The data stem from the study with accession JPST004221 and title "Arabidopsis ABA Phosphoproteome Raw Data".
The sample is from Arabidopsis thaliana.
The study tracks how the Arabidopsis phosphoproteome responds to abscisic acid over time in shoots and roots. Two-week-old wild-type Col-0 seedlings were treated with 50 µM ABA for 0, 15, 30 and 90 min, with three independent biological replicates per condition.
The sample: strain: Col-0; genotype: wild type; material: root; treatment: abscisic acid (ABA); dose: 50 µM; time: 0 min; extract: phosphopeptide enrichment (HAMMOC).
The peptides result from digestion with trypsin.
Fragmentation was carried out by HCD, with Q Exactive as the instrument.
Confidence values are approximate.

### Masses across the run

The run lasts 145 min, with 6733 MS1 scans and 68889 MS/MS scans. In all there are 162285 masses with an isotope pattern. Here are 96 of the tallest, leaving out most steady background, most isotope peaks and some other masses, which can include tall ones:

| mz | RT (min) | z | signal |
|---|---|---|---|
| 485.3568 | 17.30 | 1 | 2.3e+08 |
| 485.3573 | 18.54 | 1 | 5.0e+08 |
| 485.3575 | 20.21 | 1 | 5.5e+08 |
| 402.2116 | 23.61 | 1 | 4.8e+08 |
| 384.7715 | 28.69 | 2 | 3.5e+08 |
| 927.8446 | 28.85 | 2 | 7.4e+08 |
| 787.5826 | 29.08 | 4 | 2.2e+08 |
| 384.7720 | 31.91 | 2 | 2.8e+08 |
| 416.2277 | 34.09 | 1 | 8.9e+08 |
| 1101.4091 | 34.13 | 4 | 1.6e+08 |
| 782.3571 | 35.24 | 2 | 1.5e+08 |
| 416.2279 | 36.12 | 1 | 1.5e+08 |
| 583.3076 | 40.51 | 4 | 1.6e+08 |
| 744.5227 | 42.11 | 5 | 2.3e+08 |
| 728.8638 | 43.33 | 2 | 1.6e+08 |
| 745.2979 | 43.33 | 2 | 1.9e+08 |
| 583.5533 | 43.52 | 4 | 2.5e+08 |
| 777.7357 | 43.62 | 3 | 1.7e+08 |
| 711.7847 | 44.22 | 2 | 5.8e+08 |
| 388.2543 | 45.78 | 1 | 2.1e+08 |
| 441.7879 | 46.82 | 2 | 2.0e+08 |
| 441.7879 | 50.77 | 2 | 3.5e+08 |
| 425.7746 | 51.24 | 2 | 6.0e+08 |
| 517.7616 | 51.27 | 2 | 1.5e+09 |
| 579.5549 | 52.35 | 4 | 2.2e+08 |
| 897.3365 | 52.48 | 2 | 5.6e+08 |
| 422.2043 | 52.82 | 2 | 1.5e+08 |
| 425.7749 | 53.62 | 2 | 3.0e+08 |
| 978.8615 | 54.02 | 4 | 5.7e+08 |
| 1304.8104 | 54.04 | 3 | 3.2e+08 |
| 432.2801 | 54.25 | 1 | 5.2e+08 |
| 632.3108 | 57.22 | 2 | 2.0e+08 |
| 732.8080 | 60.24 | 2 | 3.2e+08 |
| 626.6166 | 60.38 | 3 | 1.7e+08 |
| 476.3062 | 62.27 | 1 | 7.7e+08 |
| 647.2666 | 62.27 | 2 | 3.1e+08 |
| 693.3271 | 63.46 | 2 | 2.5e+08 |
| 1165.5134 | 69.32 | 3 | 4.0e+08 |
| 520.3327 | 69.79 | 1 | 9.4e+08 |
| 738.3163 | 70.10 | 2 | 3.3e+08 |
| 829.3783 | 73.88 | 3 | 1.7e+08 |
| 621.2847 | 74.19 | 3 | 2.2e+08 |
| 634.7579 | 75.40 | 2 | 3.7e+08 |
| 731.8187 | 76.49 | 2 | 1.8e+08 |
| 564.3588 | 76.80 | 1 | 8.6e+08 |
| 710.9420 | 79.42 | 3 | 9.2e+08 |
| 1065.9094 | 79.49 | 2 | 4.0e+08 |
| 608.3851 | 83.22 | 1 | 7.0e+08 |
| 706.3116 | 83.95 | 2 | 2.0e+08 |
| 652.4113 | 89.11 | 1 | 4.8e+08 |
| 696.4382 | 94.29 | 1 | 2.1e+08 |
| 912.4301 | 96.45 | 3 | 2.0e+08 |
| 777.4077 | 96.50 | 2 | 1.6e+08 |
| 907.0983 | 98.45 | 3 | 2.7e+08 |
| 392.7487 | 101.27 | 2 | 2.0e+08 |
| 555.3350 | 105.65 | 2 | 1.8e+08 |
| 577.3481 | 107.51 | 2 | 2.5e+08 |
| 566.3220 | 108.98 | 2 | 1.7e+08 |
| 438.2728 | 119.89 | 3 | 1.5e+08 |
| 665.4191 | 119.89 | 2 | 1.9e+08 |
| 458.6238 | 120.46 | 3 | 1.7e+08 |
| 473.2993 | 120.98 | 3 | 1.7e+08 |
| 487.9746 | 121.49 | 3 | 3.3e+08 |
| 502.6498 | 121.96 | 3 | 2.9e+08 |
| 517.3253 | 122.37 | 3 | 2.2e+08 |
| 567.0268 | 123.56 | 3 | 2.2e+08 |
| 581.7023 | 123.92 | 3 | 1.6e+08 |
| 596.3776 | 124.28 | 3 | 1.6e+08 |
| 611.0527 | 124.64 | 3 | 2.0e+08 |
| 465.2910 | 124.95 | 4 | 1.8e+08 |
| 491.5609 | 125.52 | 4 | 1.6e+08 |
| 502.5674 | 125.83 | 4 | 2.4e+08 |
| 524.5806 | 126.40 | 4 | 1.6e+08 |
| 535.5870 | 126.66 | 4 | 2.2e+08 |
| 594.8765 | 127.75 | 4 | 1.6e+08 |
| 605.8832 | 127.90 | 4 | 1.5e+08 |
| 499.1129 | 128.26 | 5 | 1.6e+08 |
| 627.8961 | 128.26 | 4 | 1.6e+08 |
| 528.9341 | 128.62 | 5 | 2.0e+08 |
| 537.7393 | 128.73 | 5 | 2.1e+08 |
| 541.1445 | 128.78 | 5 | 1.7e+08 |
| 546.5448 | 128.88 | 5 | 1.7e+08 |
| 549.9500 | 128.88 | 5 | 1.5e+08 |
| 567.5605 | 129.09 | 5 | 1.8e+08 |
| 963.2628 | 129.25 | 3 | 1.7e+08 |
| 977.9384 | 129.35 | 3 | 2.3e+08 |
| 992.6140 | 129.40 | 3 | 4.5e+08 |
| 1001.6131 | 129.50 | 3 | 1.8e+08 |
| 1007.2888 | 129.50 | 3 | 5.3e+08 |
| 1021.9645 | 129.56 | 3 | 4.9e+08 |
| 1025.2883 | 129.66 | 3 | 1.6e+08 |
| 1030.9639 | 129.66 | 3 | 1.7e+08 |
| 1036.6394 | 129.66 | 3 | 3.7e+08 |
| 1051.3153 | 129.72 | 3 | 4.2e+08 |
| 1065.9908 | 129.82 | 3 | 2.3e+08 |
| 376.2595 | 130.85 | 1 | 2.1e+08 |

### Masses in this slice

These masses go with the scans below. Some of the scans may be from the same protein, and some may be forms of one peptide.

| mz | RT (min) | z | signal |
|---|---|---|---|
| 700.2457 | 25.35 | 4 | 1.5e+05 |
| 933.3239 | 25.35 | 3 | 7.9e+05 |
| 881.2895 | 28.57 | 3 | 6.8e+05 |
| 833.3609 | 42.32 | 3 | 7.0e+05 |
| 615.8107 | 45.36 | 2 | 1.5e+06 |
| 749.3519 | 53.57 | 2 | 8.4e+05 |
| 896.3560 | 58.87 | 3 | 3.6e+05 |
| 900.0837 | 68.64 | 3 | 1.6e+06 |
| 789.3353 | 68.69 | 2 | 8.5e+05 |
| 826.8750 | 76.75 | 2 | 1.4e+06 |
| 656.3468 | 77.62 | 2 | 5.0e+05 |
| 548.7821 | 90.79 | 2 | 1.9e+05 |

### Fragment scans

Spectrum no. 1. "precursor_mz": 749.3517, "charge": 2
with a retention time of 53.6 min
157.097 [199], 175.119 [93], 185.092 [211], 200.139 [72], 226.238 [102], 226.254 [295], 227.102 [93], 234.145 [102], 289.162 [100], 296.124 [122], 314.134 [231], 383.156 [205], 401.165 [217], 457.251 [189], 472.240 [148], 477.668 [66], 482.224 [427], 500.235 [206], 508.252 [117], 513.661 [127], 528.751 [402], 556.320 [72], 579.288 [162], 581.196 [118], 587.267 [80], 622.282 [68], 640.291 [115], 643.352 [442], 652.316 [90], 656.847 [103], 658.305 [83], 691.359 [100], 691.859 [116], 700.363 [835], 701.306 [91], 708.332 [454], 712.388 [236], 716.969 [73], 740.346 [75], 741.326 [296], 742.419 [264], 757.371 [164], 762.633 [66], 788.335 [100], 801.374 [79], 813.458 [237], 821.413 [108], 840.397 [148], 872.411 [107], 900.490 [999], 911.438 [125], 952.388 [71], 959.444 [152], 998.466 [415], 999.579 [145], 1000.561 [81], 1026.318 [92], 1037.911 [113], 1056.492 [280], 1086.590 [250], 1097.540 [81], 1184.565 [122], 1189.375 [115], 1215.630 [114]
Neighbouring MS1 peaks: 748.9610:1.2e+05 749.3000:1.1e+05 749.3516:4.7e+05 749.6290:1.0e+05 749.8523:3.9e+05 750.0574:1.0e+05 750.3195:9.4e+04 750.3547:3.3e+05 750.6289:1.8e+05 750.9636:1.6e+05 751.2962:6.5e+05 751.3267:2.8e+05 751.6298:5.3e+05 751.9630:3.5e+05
Ranking:
1. SPESVSAVSVVS[Phospho]NR, firm
Protein: 187-kDa microtubule-associated protein AIR9 (AIR9, F4IIU4)
Fragment assignments:
  157.097 a2
  175.119 y1
  185.092 b2
  227.102 int(PE)
  289.162 y2
  296.124 b3-H2O
  314.134 b3
  383.156 b4-H2O
  401.165 b4
  457.251 y4-H3PO4
  472.240 a5
  482.224 b5-H2O
  500.235 b5
  556.320 y5-H3PO4
  587.267 b6
  640.291 b7-H2O
  643.352 y6-H3PO4
  656.847 y13-H3PO4²⁺
  658.305 b7
  700.363 p-H3PO4²⁺
  740.346 p-H2O²⁺
  741.326 y6
  742.419 y7-H3PO4
  757.371 b8
  813.458 y8-H3PO4
  840.397 y7
  900.490 y9-H3PO4
  911.438 y8
  998.466 y9
  1086.590 y11-H3PO4
  1097.540 y10
  1184.565 y11
  1215.630 y12-H3PO4

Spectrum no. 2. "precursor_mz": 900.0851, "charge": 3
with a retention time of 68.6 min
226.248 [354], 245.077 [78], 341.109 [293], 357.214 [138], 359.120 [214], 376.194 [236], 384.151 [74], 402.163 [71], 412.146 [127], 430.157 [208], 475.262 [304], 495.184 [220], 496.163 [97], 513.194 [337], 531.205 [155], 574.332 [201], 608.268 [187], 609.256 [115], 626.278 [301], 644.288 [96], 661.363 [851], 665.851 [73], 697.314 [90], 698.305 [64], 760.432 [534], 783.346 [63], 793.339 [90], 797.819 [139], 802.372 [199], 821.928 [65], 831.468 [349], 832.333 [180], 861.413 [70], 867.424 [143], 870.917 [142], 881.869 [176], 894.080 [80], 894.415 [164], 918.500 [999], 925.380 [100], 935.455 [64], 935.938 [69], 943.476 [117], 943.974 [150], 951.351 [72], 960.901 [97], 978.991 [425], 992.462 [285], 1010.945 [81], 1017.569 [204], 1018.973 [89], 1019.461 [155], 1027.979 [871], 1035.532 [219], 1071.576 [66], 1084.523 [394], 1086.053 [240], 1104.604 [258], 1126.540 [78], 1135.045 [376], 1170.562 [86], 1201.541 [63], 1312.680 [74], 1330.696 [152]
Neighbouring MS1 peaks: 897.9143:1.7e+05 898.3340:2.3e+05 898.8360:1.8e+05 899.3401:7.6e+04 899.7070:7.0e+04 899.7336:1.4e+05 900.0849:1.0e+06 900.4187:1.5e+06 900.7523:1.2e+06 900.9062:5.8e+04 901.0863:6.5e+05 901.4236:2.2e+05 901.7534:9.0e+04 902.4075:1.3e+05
Ranking:
1. EDNATIANESRS[Phospho]PESVSAVSVVSNR, good
2. EDNATIANES[Phospho]RSPESVSAVSVVSNR, speculative
Positional isomers that this scan does not fully resolve.
Protein: 187-kDa microtubule-associated protein AIR9 (AIR9, F4IIU4)
Fragment assignments (first sequence):
  245.077 b2
  341.109 b3-H2O
  357.214 int(ATIA)
  359.120 b3
  376.194 y3
  402.163 a4
  412.146 b4-H2O
  430.157 b4
  475.262 y4
  513.194 b5-H2O
  531.205 b5
  574.332 y5
  626.278 b6-H2O
  644.288 b6
  661.363 y6
  665.851 y13²⁺
  697.314 b7-H2O
  698.305 b7-NH3
  760.432 y7
  797.819 b14²⁺
  821.928 y16-H3PO4²⁺
  831.468 y8
  832.333 b15-H2O²⁺
  867.424 p-H3PO4³⁺
  870.917 y16²⁺
  881.869 b16-H2O²⁺
  894.080 p-H2O³⁺
  894.415 p-NH3³⁺
  918.500 y9
  925.380 b17-H2O²⁺
  943.476 y18-H3PO4²⁺
  943.974 y18-H3PO4²⁺ M+1
  960.901 b18-H2O²⁺
  978.991 y19-H3PO4²⁺
  992.462 y18²⁺
  1017.569 y10
  1018.973 y19-H2O²⁺
  1027.979 y19²⁺
  1035.532 y20-H3PO4²⁺
  1084.523 y20²⁺
  1086.053 y21-H3PO4²⁺
  1104.604 y11
  1126.540 y21-NH3²⁺
  1135.045 y21²⁺
  1170.562 y22²⁺
  1201.541 b11
  1312.680 y13-H2O
  1330.696 y13

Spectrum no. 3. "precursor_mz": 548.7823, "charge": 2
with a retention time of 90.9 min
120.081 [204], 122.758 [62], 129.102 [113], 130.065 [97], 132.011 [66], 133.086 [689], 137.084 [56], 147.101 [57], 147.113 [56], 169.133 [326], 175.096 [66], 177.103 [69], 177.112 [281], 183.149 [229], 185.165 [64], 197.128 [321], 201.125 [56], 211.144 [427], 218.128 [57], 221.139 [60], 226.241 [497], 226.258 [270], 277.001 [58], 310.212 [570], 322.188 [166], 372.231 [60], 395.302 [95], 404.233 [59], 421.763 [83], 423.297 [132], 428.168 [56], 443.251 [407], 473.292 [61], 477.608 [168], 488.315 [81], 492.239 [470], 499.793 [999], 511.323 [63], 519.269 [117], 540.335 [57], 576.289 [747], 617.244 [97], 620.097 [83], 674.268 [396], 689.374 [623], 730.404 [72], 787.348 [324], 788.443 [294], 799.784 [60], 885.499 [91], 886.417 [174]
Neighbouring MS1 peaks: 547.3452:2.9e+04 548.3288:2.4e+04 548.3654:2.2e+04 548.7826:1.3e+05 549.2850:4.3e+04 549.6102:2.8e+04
Ranking:
1. LPVIGGAS[Phospho]FR, firm
Protein: MAP3K epsilon protein kinase 2 (MAP3KE2, Q9SFB6)
Fragment assignments:
  120.081 imm(F)
  169.133 int(PV-CO)
  183.149 a2
  197.128 int(PV)
  211.144 b2
  310.212 b3
  322.188 y2
  395.302 a4
  423.297 b4
  443.251 y9-H3PO4²⁺
  492.239 y9²⁺
  499.793 p-H3PO4²⁺
  519.269 y5-H3PO4
  576.289 y6-H3PO4
  617.244 y5
  674.268 y6
  689.374 y7-H3PO4
  787.348 y7
  788.443 y8-H3PO4
  885.499 y9-H3PO4
  886.417 y8

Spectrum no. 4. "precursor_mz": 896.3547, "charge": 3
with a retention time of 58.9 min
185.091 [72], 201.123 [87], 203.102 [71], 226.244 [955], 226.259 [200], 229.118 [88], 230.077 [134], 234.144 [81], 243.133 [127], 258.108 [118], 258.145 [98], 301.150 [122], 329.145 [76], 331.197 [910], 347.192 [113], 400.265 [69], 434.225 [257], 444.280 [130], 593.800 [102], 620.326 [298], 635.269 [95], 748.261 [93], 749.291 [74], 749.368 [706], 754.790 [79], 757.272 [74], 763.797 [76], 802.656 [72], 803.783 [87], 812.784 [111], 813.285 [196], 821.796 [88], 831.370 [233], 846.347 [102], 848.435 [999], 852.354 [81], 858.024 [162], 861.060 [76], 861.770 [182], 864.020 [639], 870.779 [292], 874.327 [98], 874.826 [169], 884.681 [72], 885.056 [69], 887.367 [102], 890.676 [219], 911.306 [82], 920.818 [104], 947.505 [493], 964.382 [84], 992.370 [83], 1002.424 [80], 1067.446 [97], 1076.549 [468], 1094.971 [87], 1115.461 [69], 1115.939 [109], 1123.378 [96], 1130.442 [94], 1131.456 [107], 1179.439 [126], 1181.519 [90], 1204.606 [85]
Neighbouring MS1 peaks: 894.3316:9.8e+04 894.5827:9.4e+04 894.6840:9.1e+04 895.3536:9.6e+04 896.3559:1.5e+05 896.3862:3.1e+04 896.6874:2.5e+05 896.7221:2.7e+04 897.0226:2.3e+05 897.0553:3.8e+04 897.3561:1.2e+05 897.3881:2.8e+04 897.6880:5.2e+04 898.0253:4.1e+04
Ranking:
1. ETDS[Phospho]SSEKDAEGS[Phospho]QEVVESVSAEK, speculative
2. ETDS[Phospho]S[Phospho]SEKDAEGSQEVVESVSAEK, speculative
3. ETDS[Phospho]SS[Phospho]EKDAEGSQEVVESVSAEK, speculative
4. ETDSS[Phospho]SEKDAEGS[Phospho]QEVVESVSAEK, speculative
Positional isomers that this scan does not fully resolve.
Protein: MAP3K epsilon protein kinase 2 (MAP3KE2, Q9SFB6), if the peptide is right
Fragment assignments (first sequence):
  201.123 int(EV-CO)
  203.102 a2
  229.118 int(EV)
  258.108 int(QE)
  258.145 y2-H2O
  347.192 y3
  434.225 y4
  593.800 y11-H2O²⁺
  620.326 y6
  749.368 y7
  757.272 b14-H3PO4²⁺
  821.796 b15-H3PO4²⁺
  846.347 b8-H3PO4
  848.435 y8
  861.770 b15-H2O²⁺
  870.779 b15²⁺
  890.676 p-NH3³⁺
  911.306 b16-H2O²⁺
  947.505 y9
  1076.549 y10
  1204.606 y11

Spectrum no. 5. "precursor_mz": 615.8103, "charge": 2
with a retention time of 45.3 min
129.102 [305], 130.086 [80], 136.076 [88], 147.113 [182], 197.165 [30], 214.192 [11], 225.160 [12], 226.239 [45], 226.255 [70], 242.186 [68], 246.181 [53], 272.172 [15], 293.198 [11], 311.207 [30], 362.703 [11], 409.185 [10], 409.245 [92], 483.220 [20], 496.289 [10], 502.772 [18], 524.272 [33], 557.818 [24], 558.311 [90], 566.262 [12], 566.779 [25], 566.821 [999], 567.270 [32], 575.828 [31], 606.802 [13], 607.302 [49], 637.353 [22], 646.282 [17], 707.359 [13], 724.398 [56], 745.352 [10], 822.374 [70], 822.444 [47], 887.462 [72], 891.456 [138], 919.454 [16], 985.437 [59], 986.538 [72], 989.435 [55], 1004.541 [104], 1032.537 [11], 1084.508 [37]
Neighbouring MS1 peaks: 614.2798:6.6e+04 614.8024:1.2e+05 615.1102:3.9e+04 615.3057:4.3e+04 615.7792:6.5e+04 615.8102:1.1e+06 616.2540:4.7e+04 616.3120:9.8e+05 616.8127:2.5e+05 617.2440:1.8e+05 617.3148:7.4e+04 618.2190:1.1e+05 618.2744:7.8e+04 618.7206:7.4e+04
Ranking:
1. KIS[Phospho]GQLDYVK, firm
Protein: MAP3K epsilon protein kinase 2 (MAP3KE2, Q9SFB6)
Fragment assignments:
  129.102 y1-H2O
  130.086 y1-NH3
  136.076 imm(Y)
  147.113 y1
  214.192 a2
  225.160 b2-NH3
  242.186 b2
  246.181 y2
  311.207 b3-H3PO4
  362.703 b7-H3PO4²⁺
  409.185 b3
  409.245 y3
  496.289 b5-H3PO4
  502.772 y9-H3PO4²⁺
  524.272 y4
  566.821 p-H3PO4²⁺
  606.802 p-H2O²⁺
  607.302 p-NH3²⁺
  637.353 y5
  724.398 b7-H3PO4
  822.374 b7
  887.462 b8-H3PO4
  891.456 y8-H3PO4
  985.437 b8
  986.538 b9-H3PO4
  989.435 y8
  1004.541 y9-H3PO4
  1084.508 b9

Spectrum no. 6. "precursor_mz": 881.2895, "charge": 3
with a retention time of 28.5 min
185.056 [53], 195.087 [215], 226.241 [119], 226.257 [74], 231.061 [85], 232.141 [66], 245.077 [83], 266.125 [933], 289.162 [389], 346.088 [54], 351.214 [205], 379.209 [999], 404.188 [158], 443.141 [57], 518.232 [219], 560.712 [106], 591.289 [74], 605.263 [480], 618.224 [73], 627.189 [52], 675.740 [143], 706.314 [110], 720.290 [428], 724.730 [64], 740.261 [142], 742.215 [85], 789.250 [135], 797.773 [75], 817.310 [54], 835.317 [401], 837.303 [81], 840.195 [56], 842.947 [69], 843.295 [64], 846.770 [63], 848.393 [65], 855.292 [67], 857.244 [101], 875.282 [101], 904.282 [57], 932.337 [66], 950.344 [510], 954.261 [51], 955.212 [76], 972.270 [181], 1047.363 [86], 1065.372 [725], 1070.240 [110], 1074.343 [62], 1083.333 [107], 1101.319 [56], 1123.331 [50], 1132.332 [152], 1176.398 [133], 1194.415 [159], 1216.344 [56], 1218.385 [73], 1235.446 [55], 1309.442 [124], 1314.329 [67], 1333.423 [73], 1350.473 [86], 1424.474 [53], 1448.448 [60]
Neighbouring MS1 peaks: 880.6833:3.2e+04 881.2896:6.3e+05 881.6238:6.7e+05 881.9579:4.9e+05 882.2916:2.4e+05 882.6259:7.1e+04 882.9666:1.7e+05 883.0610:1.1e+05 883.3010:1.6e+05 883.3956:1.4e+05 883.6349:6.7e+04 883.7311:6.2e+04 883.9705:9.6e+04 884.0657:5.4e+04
Ranking:
1. GHAIPDDDS[Phospho]DDDDEDDDDSNDGGR, firm
Protein: Arabidopsis thaliana genomic DNA, chromosome 5, P1 clone:MOK16 (At5g03230, Q9LYW2)
Fragment assignments:
  195.087 b2
  231.061 int(DD)
  232.141 y2
  245.077 int(DE)
  266.125 b3
  289.162 y3
  346.088 int(DDD)
  351.214 a4
  379.209 b4
  404.188 y4
  443.141 int(PDDD)
  518.232 y5
  560.712 b11-H3PO4²⁺
  591.289 b6
  605.263 y6
  618.224 b12-H3PO4²⁺
  675.740 b13-H3PO4²⁺
  706.314 b7
  720.290 y7
  724.730 b13²⁺
  740.261 b14-H3PO4²⁺
  789.250 b14²⁺
  797.773 b15-H3PO4²⁺
  817.310 y8-H2O
  835.317 y8
  846.770 b15²⁺
  855.292 b16-H3PO4²⁺
  875.282 p-H2O³⁺
  904.282 b16²⁺
  932.337 y9-H2O
  950.344 y9
  1047.363 y10-H2O
  1065.372 y10
  1083.333 y20-H3PO4²⁺
  1123.331 y20-H2O²⁺
  1132.332 y20²⁺
  1176.398 y11-H2O
  1194.415 y11
  1218.385 b11
  1235.446 b12-H3PO4
  1309.442 y12
  1333.423 b12
  1350.473 b13-H3PO4
  1424.474 y13
  1448.448 b13

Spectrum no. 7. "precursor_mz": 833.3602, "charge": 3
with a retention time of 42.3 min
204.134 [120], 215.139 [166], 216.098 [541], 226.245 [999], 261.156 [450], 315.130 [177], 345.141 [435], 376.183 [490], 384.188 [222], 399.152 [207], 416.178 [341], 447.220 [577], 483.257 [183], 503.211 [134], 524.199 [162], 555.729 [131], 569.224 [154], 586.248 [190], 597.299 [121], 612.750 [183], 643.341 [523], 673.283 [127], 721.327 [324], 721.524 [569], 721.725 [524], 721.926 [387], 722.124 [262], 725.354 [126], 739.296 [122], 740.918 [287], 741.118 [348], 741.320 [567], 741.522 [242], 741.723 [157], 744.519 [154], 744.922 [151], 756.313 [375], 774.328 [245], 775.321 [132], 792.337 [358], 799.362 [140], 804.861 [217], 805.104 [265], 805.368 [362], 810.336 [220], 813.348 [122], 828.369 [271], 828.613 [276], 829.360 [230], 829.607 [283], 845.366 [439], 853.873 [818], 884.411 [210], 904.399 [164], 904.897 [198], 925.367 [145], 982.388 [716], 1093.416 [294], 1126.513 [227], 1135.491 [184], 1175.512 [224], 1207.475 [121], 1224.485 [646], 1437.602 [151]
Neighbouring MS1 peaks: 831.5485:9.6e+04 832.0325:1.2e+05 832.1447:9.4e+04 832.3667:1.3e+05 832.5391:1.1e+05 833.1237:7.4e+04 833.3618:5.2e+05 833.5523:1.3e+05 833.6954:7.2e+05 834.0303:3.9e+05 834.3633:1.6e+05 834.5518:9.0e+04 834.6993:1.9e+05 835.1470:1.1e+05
Ranking:
1. TNEASTSTPTANVNQGDS[Phospho]PVADGGK, firm
Protein: MAP3K epsilon protein kinase 2 (MAP3KE2, Q9SFB6)
Fragment assignments:
  204.134 y2
  216.098 b2
  261.156 y3
  315.130 int(NEA)
  345.141 b3
  376.183 y4
  384.188 int(PTAN)
  399.152 b4-NH3
  416.178 b4
  447.220 y5
  483.257 int(PTANV)
  503.211 b5
  555.729 y11²⁺
  586.248 b6-H2O
  597.299 int(PTANVN)
  612.750 y12²⁺
  643.341 y7
  673.283 b7-H2O
  774.328 b8-H2O
  792.337 b8
  810.336 y8
  845.366 y17-NH3²⁺
  853.873 y17²⁺
  884.411 y10-H3PO4
  904.399 y18²⁺
  904.897 y18²⁺ M+1
  925.367 y9
  982.388 y10
  1093.416 y11-NH3
  1126.513 y12-H3PO4
  1175.512 b12
  1224.485 y12
  1437.602 y14

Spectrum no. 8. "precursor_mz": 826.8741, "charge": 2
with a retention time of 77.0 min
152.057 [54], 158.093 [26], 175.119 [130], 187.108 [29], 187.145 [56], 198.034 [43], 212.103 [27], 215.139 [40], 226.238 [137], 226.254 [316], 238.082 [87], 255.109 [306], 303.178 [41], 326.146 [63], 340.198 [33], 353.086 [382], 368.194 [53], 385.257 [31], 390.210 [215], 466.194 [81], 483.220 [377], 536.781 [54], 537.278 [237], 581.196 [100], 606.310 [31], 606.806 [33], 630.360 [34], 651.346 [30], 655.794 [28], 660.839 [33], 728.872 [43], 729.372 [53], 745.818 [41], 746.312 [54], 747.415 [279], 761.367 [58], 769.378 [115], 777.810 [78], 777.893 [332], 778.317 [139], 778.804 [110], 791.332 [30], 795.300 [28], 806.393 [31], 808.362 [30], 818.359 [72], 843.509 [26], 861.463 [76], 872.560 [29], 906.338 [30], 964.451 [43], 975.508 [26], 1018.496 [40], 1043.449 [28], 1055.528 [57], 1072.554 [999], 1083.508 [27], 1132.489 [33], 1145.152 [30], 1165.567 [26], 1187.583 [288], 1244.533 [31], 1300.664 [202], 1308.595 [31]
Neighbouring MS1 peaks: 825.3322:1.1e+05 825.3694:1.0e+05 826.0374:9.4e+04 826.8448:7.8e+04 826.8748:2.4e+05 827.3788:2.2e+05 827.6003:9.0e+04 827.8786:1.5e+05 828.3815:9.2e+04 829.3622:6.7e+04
Ranking:
1. S[Phospho]GQLDPNNPIFSQR, firm
Protein: MAP3K epsilon protein kinase 2 (MAP3KE2, Q9SFB6)
Fragment assignments:
  158.093 y1-NH3
  175.119 y1
  212.103 int(PN)
  255.109 b3-H3PO4
  303.178 y2
  326.146 int(PNN)
  353.086 b3
  368.194 b4-H3PO4
  390.210 y3
  483.220 b5-H3PO4
  536.781 y9²⁺
  537.278 y4
  581.196 b5
  747.415 y6
  777.893 p-H3PO4²⁺
  808.362 b8-H3PO4
  818.359 p-NH3²⁺
  861.463 y7
  906.338 b8
  975.508 y8
  1018.496 b10-H3PO4
  1055.528 y9-NH3
  1072.554 y9
  1165.567 b11-H3PO4
  1187.583 y10
  1300.664 y11

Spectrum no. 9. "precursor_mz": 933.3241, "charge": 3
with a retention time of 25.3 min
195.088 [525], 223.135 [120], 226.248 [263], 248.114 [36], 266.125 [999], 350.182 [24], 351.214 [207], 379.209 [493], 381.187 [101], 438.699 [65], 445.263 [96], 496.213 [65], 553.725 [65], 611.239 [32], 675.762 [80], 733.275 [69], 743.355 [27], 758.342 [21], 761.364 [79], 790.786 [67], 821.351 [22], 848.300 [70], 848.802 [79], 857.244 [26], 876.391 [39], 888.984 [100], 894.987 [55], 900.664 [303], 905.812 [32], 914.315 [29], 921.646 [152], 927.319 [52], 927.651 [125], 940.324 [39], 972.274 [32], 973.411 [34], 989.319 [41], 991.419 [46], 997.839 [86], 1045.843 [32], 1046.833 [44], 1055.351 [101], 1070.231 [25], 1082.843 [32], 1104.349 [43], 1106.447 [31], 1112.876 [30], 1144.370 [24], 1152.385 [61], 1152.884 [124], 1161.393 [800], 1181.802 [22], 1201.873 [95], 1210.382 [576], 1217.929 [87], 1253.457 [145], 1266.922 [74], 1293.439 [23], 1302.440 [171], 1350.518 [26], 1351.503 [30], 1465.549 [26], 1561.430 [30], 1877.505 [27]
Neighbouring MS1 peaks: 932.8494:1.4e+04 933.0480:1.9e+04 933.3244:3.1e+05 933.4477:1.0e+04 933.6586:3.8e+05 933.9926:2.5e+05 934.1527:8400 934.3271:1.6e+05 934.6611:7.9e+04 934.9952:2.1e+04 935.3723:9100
Against scan 6, this peptide measures about 156.10 Da heavier. The peaks in common include scan 6's b2, b3 and b4. Shifted by that mass: scan 6's y3 to 445.263 (y4 here), y6 to 761.364 (y7 here), y7 to 876.391 (y8 here), y8 to 991.419 (y9 here), y9 to 1106.447 (y10 here).
Ranking:
1. GHAIPDDDS[Phospho]DDDDEDDDDSNDGGRR, firm
Protein: Arabidopsis thaliana genomic DNA, chromosome 5, P1 clone:MOK16 (At5g03230, Q9LYW2)
Fragment assignments:
  195.088 b2
  223.135 y4²⁺
  248.114 b3-H2O
  266.125 b3
  351.214 a4
  379.209 b4
  381.187 y7²⁺
  438.699 y8²⁺
  445.263 y4
  496.213 y9²⁺
  553.725 y10²⁺
  611.239 y11²⁺
  675.762 y12²⁺
  733.275 y13²⁺
  743.355 y7-H2O
  761.364 y7
  790.786 y14²⁺
  848.300 y15²⁺
  848.802 y15²⁺ M+1
  876.391 y8
  900.664 p-H3PO4³⁺
  905.812 y16²⁺
  914.315 y24³⁺
  927.319 p-H2O³⁺
  927.651 p-NH3³⁺
  940.324 y17-H3PO4²⁺
  973.411 y9-H2O
  989.319 y17²⁺
  991.419 y9
  997.839 y18-H3PO4²⁺
  1046.833 y18²⁺
  1055.351 y19-H3PO4²⁺
  1104.349 y19²⁺
  1106.447 y10
  1112.876 y20-H3PO4²⁺
  1161.393 y21-H3PO4²⁺
  1201.873 y21-NH3²⁺
  1210.382 y21²⁺
  1217.929 y22-H3PO4²⁺
  1253.457 y23-H3PO4²⁺
  1266.922 y22²⁺
  1293.439 y23-H2O²⁺
  1302.440 y23²⁺
  1350.518 y12
  1465.549 y13

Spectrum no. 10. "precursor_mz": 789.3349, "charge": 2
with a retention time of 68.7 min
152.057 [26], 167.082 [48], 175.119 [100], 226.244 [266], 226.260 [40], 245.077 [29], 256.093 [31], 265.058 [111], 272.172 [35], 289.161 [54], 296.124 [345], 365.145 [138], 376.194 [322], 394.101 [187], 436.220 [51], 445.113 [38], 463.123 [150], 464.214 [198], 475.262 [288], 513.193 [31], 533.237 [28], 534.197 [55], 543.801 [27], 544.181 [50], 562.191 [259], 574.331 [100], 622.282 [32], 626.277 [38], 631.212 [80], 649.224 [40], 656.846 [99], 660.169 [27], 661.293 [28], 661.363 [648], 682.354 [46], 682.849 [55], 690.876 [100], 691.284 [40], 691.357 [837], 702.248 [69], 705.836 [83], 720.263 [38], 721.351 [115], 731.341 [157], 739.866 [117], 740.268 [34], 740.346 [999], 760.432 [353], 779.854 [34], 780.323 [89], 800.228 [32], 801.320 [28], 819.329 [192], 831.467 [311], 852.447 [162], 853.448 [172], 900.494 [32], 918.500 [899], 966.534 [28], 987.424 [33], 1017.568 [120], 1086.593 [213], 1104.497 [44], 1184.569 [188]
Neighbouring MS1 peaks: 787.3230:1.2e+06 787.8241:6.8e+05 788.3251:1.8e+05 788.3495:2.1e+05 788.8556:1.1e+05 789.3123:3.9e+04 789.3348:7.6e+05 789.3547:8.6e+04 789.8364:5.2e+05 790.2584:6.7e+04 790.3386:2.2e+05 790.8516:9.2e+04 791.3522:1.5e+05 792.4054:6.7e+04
Relative to scan 1, this peptide measures about 79.97 Da heavier. The peaks in common include that scan's y1, y2 and y11. Moved by the same mass: that scan's b2 to 265.058, b3 to 394.101.
Ranking:
1. S[Phospho]PES[Phospho]VSAVSVVSNR, firm
Protein: 187-kDa microtubule-associated protein AIR9 (AIR9, F4IIU4)
Fragment assignments:
  167.082 b2-H3PO4
  175.119 y1
  265.058 b2
  289.161 y2
  296.124 b3-H3PO4
  376.194 y3
  394.101 b3
  463.123 b4-H3PO4
  475.262 y4
  543.801 y11-H3PO4²⁺
  562.191 b5-H3PO4
  574.331 y5
  649.224 b6-H3PO4
  656.846 y13-H3PO4²⁺
  660.169 b5
  661.363 y6
  705.836 y13²⁺
  720.263 b7-H3PO4
  740.346 p-H3PO4²⁺
  760.432 y7
  780.323 p-H2O²⁺
  800.228 b7-H2O
  819.329 b8-H3PO4
  831.467 y8
  900.494 y9-H2O
  918.500 y9
  1017.568 y10
  1086.593 y11-H3PO4
  1104.497 b11-H3PO4
  1184.569 y11

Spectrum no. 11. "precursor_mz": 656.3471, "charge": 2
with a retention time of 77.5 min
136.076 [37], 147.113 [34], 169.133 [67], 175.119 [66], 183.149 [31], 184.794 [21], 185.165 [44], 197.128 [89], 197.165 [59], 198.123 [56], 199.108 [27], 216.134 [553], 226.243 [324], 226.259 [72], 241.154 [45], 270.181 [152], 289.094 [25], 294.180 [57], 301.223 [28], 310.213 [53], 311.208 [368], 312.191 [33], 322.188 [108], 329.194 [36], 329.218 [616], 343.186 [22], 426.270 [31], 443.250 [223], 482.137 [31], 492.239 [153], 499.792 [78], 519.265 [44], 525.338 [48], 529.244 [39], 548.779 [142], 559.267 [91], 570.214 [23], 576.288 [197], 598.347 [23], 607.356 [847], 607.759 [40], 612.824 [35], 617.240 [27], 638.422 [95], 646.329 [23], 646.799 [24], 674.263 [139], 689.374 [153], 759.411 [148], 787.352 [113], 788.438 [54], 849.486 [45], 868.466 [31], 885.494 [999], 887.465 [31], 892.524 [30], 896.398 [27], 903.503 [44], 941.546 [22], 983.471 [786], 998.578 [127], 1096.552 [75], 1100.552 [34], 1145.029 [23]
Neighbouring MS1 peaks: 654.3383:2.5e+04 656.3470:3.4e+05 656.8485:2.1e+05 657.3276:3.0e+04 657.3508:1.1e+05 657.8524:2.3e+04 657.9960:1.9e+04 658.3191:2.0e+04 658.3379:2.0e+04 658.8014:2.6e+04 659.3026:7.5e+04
Against scan 3, this peptide measures about 215.13 Da heavier. Recurring here: scan 3's y2, y5, y6, y7 and y9²⁺. Shifted by that mass: scan 3's b2 to 426.270 (b4 here), b3 to 525.338 (b5 here), b4 to 638.422 (b6 here).
Ranking:
1. SKLPVIGGAS[Phospho]FR, firm
Protein: MAP3K epsilon protein kinase 2 (MAP3KE2, Q9SFB6)
Fragment assignments:
  169.133 int(PV-CO)
  175.119 y1
  197.128 int(PV)
  198.123 b2-H2O
  199.108 b2-NH3
  216.134 b2
  270.181 int(VIG)
  301.223 a3
  310.213 int(LPV)
  311.208 b3-H2O
  312.191 b3-NH3
  322.188 y2
  329.218 b3
  426.270 b4
  443.250 y9-H3PO4²⁺
  492.239 y9²⁺
  499.792 y10-H3PO4²⁺
  519.265 y5-H3PO4
  525.338 b5
  548.779 y10²⁺
  576.288 y6-H3PO4
  607.356 p-H3PO4²⁺
  612.824 y11²⁺
  617.240 y5
  638.422 b6
  674.263 y6
  689.374 y7-H3PO4
  787.352 y7
  788.438 y8-H3PO4
  885.494 y9-H3PO4
  892.524 b10-H3PO4
  983.471 y9
  998.578 y10-H3PO4
  1096.552 y10

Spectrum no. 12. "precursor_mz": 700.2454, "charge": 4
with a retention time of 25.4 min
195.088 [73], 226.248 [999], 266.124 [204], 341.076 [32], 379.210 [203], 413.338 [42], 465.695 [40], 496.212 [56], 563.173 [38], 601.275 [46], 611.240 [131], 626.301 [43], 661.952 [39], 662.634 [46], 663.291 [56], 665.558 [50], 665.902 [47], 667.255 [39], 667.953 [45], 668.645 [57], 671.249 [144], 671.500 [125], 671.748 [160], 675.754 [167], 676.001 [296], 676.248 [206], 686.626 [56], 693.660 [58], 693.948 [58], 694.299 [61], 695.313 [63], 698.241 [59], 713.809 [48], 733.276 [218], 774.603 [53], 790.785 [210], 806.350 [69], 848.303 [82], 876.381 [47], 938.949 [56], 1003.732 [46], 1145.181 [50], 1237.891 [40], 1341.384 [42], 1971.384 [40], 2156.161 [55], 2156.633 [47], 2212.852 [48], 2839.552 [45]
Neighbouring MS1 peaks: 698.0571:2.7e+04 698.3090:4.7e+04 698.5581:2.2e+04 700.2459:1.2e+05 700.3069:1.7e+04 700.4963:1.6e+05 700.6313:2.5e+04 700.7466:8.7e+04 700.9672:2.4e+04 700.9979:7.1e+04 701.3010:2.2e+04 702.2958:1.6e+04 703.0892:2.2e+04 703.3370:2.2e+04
Same neutral mass as scan 9, in a different charge state and at about the same time. Recurring here: scan 9's b4, y8, y9²⁺, y11²⁺, y12²⁺, y13²⁺, y14²⁺ and y15²⁺.
Ranking:
1. GHAIPDDDS[Phospho]DDDDEDDDDSNDGGRR, good
Protein: Arabidopsis thaliana genomic DNA, chromosome 5, P1 clone:MOK16 (At5g03230, Q9LYW2)
Fragment assignments:
  195.088 b2
  266.124 b3
  379.210 b4
  496.212 y9²⁺
  611.240 y11²⁺
  667.255 y12-NH3²⁺
  675.754 y12²⁺
  733.276 y13²⁺
  790.785 y14²⁺
  848.303 y15²⁺
  876.381 y8

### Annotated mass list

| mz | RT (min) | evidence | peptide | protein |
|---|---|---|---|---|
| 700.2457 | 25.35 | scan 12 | GHAIPDDDS[Phospho]DDDDEDDDDSNDGGRR | Arabidopsis thaliana genomic DNA, chromosome 5, P1 clone:MOK16 (Q9LYW2) |
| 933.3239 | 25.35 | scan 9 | GHAIPDDDS[Phospho]DDDDEDDDDSNDGGRR | Arabidopsis thaliana genomic DNA, chromosome 5, P1 clone:MOK16 (Q9LYW2) |
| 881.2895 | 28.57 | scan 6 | GHAIPDDDS[Phospho]DDDDEDDDDSNDGGR | Arabidopsis thaliana genomic DNA, chromosome 5, P1 clone:MOK16 (Q9LYW2) |
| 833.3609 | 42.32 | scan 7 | TNEASTSTPTANVNQGDS[Phospho]PVADGGK | MAP3KE2 |
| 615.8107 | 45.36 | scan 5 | KIS[Phospho]GQLDYVK | MAP3KE2 |
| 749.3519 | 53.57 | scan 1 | SPESVSAVSVVS[Phospho]NR | AIR9 |
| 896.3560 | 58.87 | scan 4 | ETDS[Phospho]SSEKDAEGS[Phospho]QEVVESVSAEK (only a guess) | MAP3KE2, if the peptide is right |
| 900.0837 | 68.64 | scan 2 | EDNATIANESRS[Phospho]PESVSAVSVVSNR (site uncertain) | AIR9 |
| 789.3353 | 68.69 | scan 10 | S[Phospho]PES[Phospho]VSAVSVVSNR | AIR9 |
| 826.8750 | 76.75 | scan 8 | S[Phospho]GQLDPNNPIFSQR | MAP3KE2 |
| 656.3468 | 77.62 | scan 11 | SKLPVIGGAS[Phospho]FR | MAP3KE2 |
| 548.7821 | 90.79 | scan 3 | LPVIGGAS[Phospho]FR | MAP3KE2 |

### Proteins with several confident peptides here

- Scans 1, 2 and 10: 2 peptides of 187-kDa microtubule-associated protein AIR9 (AIR9, F4IIU4). These scans cover residues 22-46 of its 1708 residues.
- Scans 3, 5, 7, 8 and 11: 5 peptides of MAP3K epsilon protein kinase 2 (MAP3KE2, Q9SFB6). These scans cover residues 329-340, 491-515, 796-809 and 923-932 of its 1367 residues. Scan 4 may belong here too.
- Scans 6, 9 and 12: 2 peptides of Arabidopsis thaliana genomic DNA, chromosome 5, P1 clone:MOK16 (At5g03230, Q9LYW2). These scans cover residues 96-120 of its 166 residues.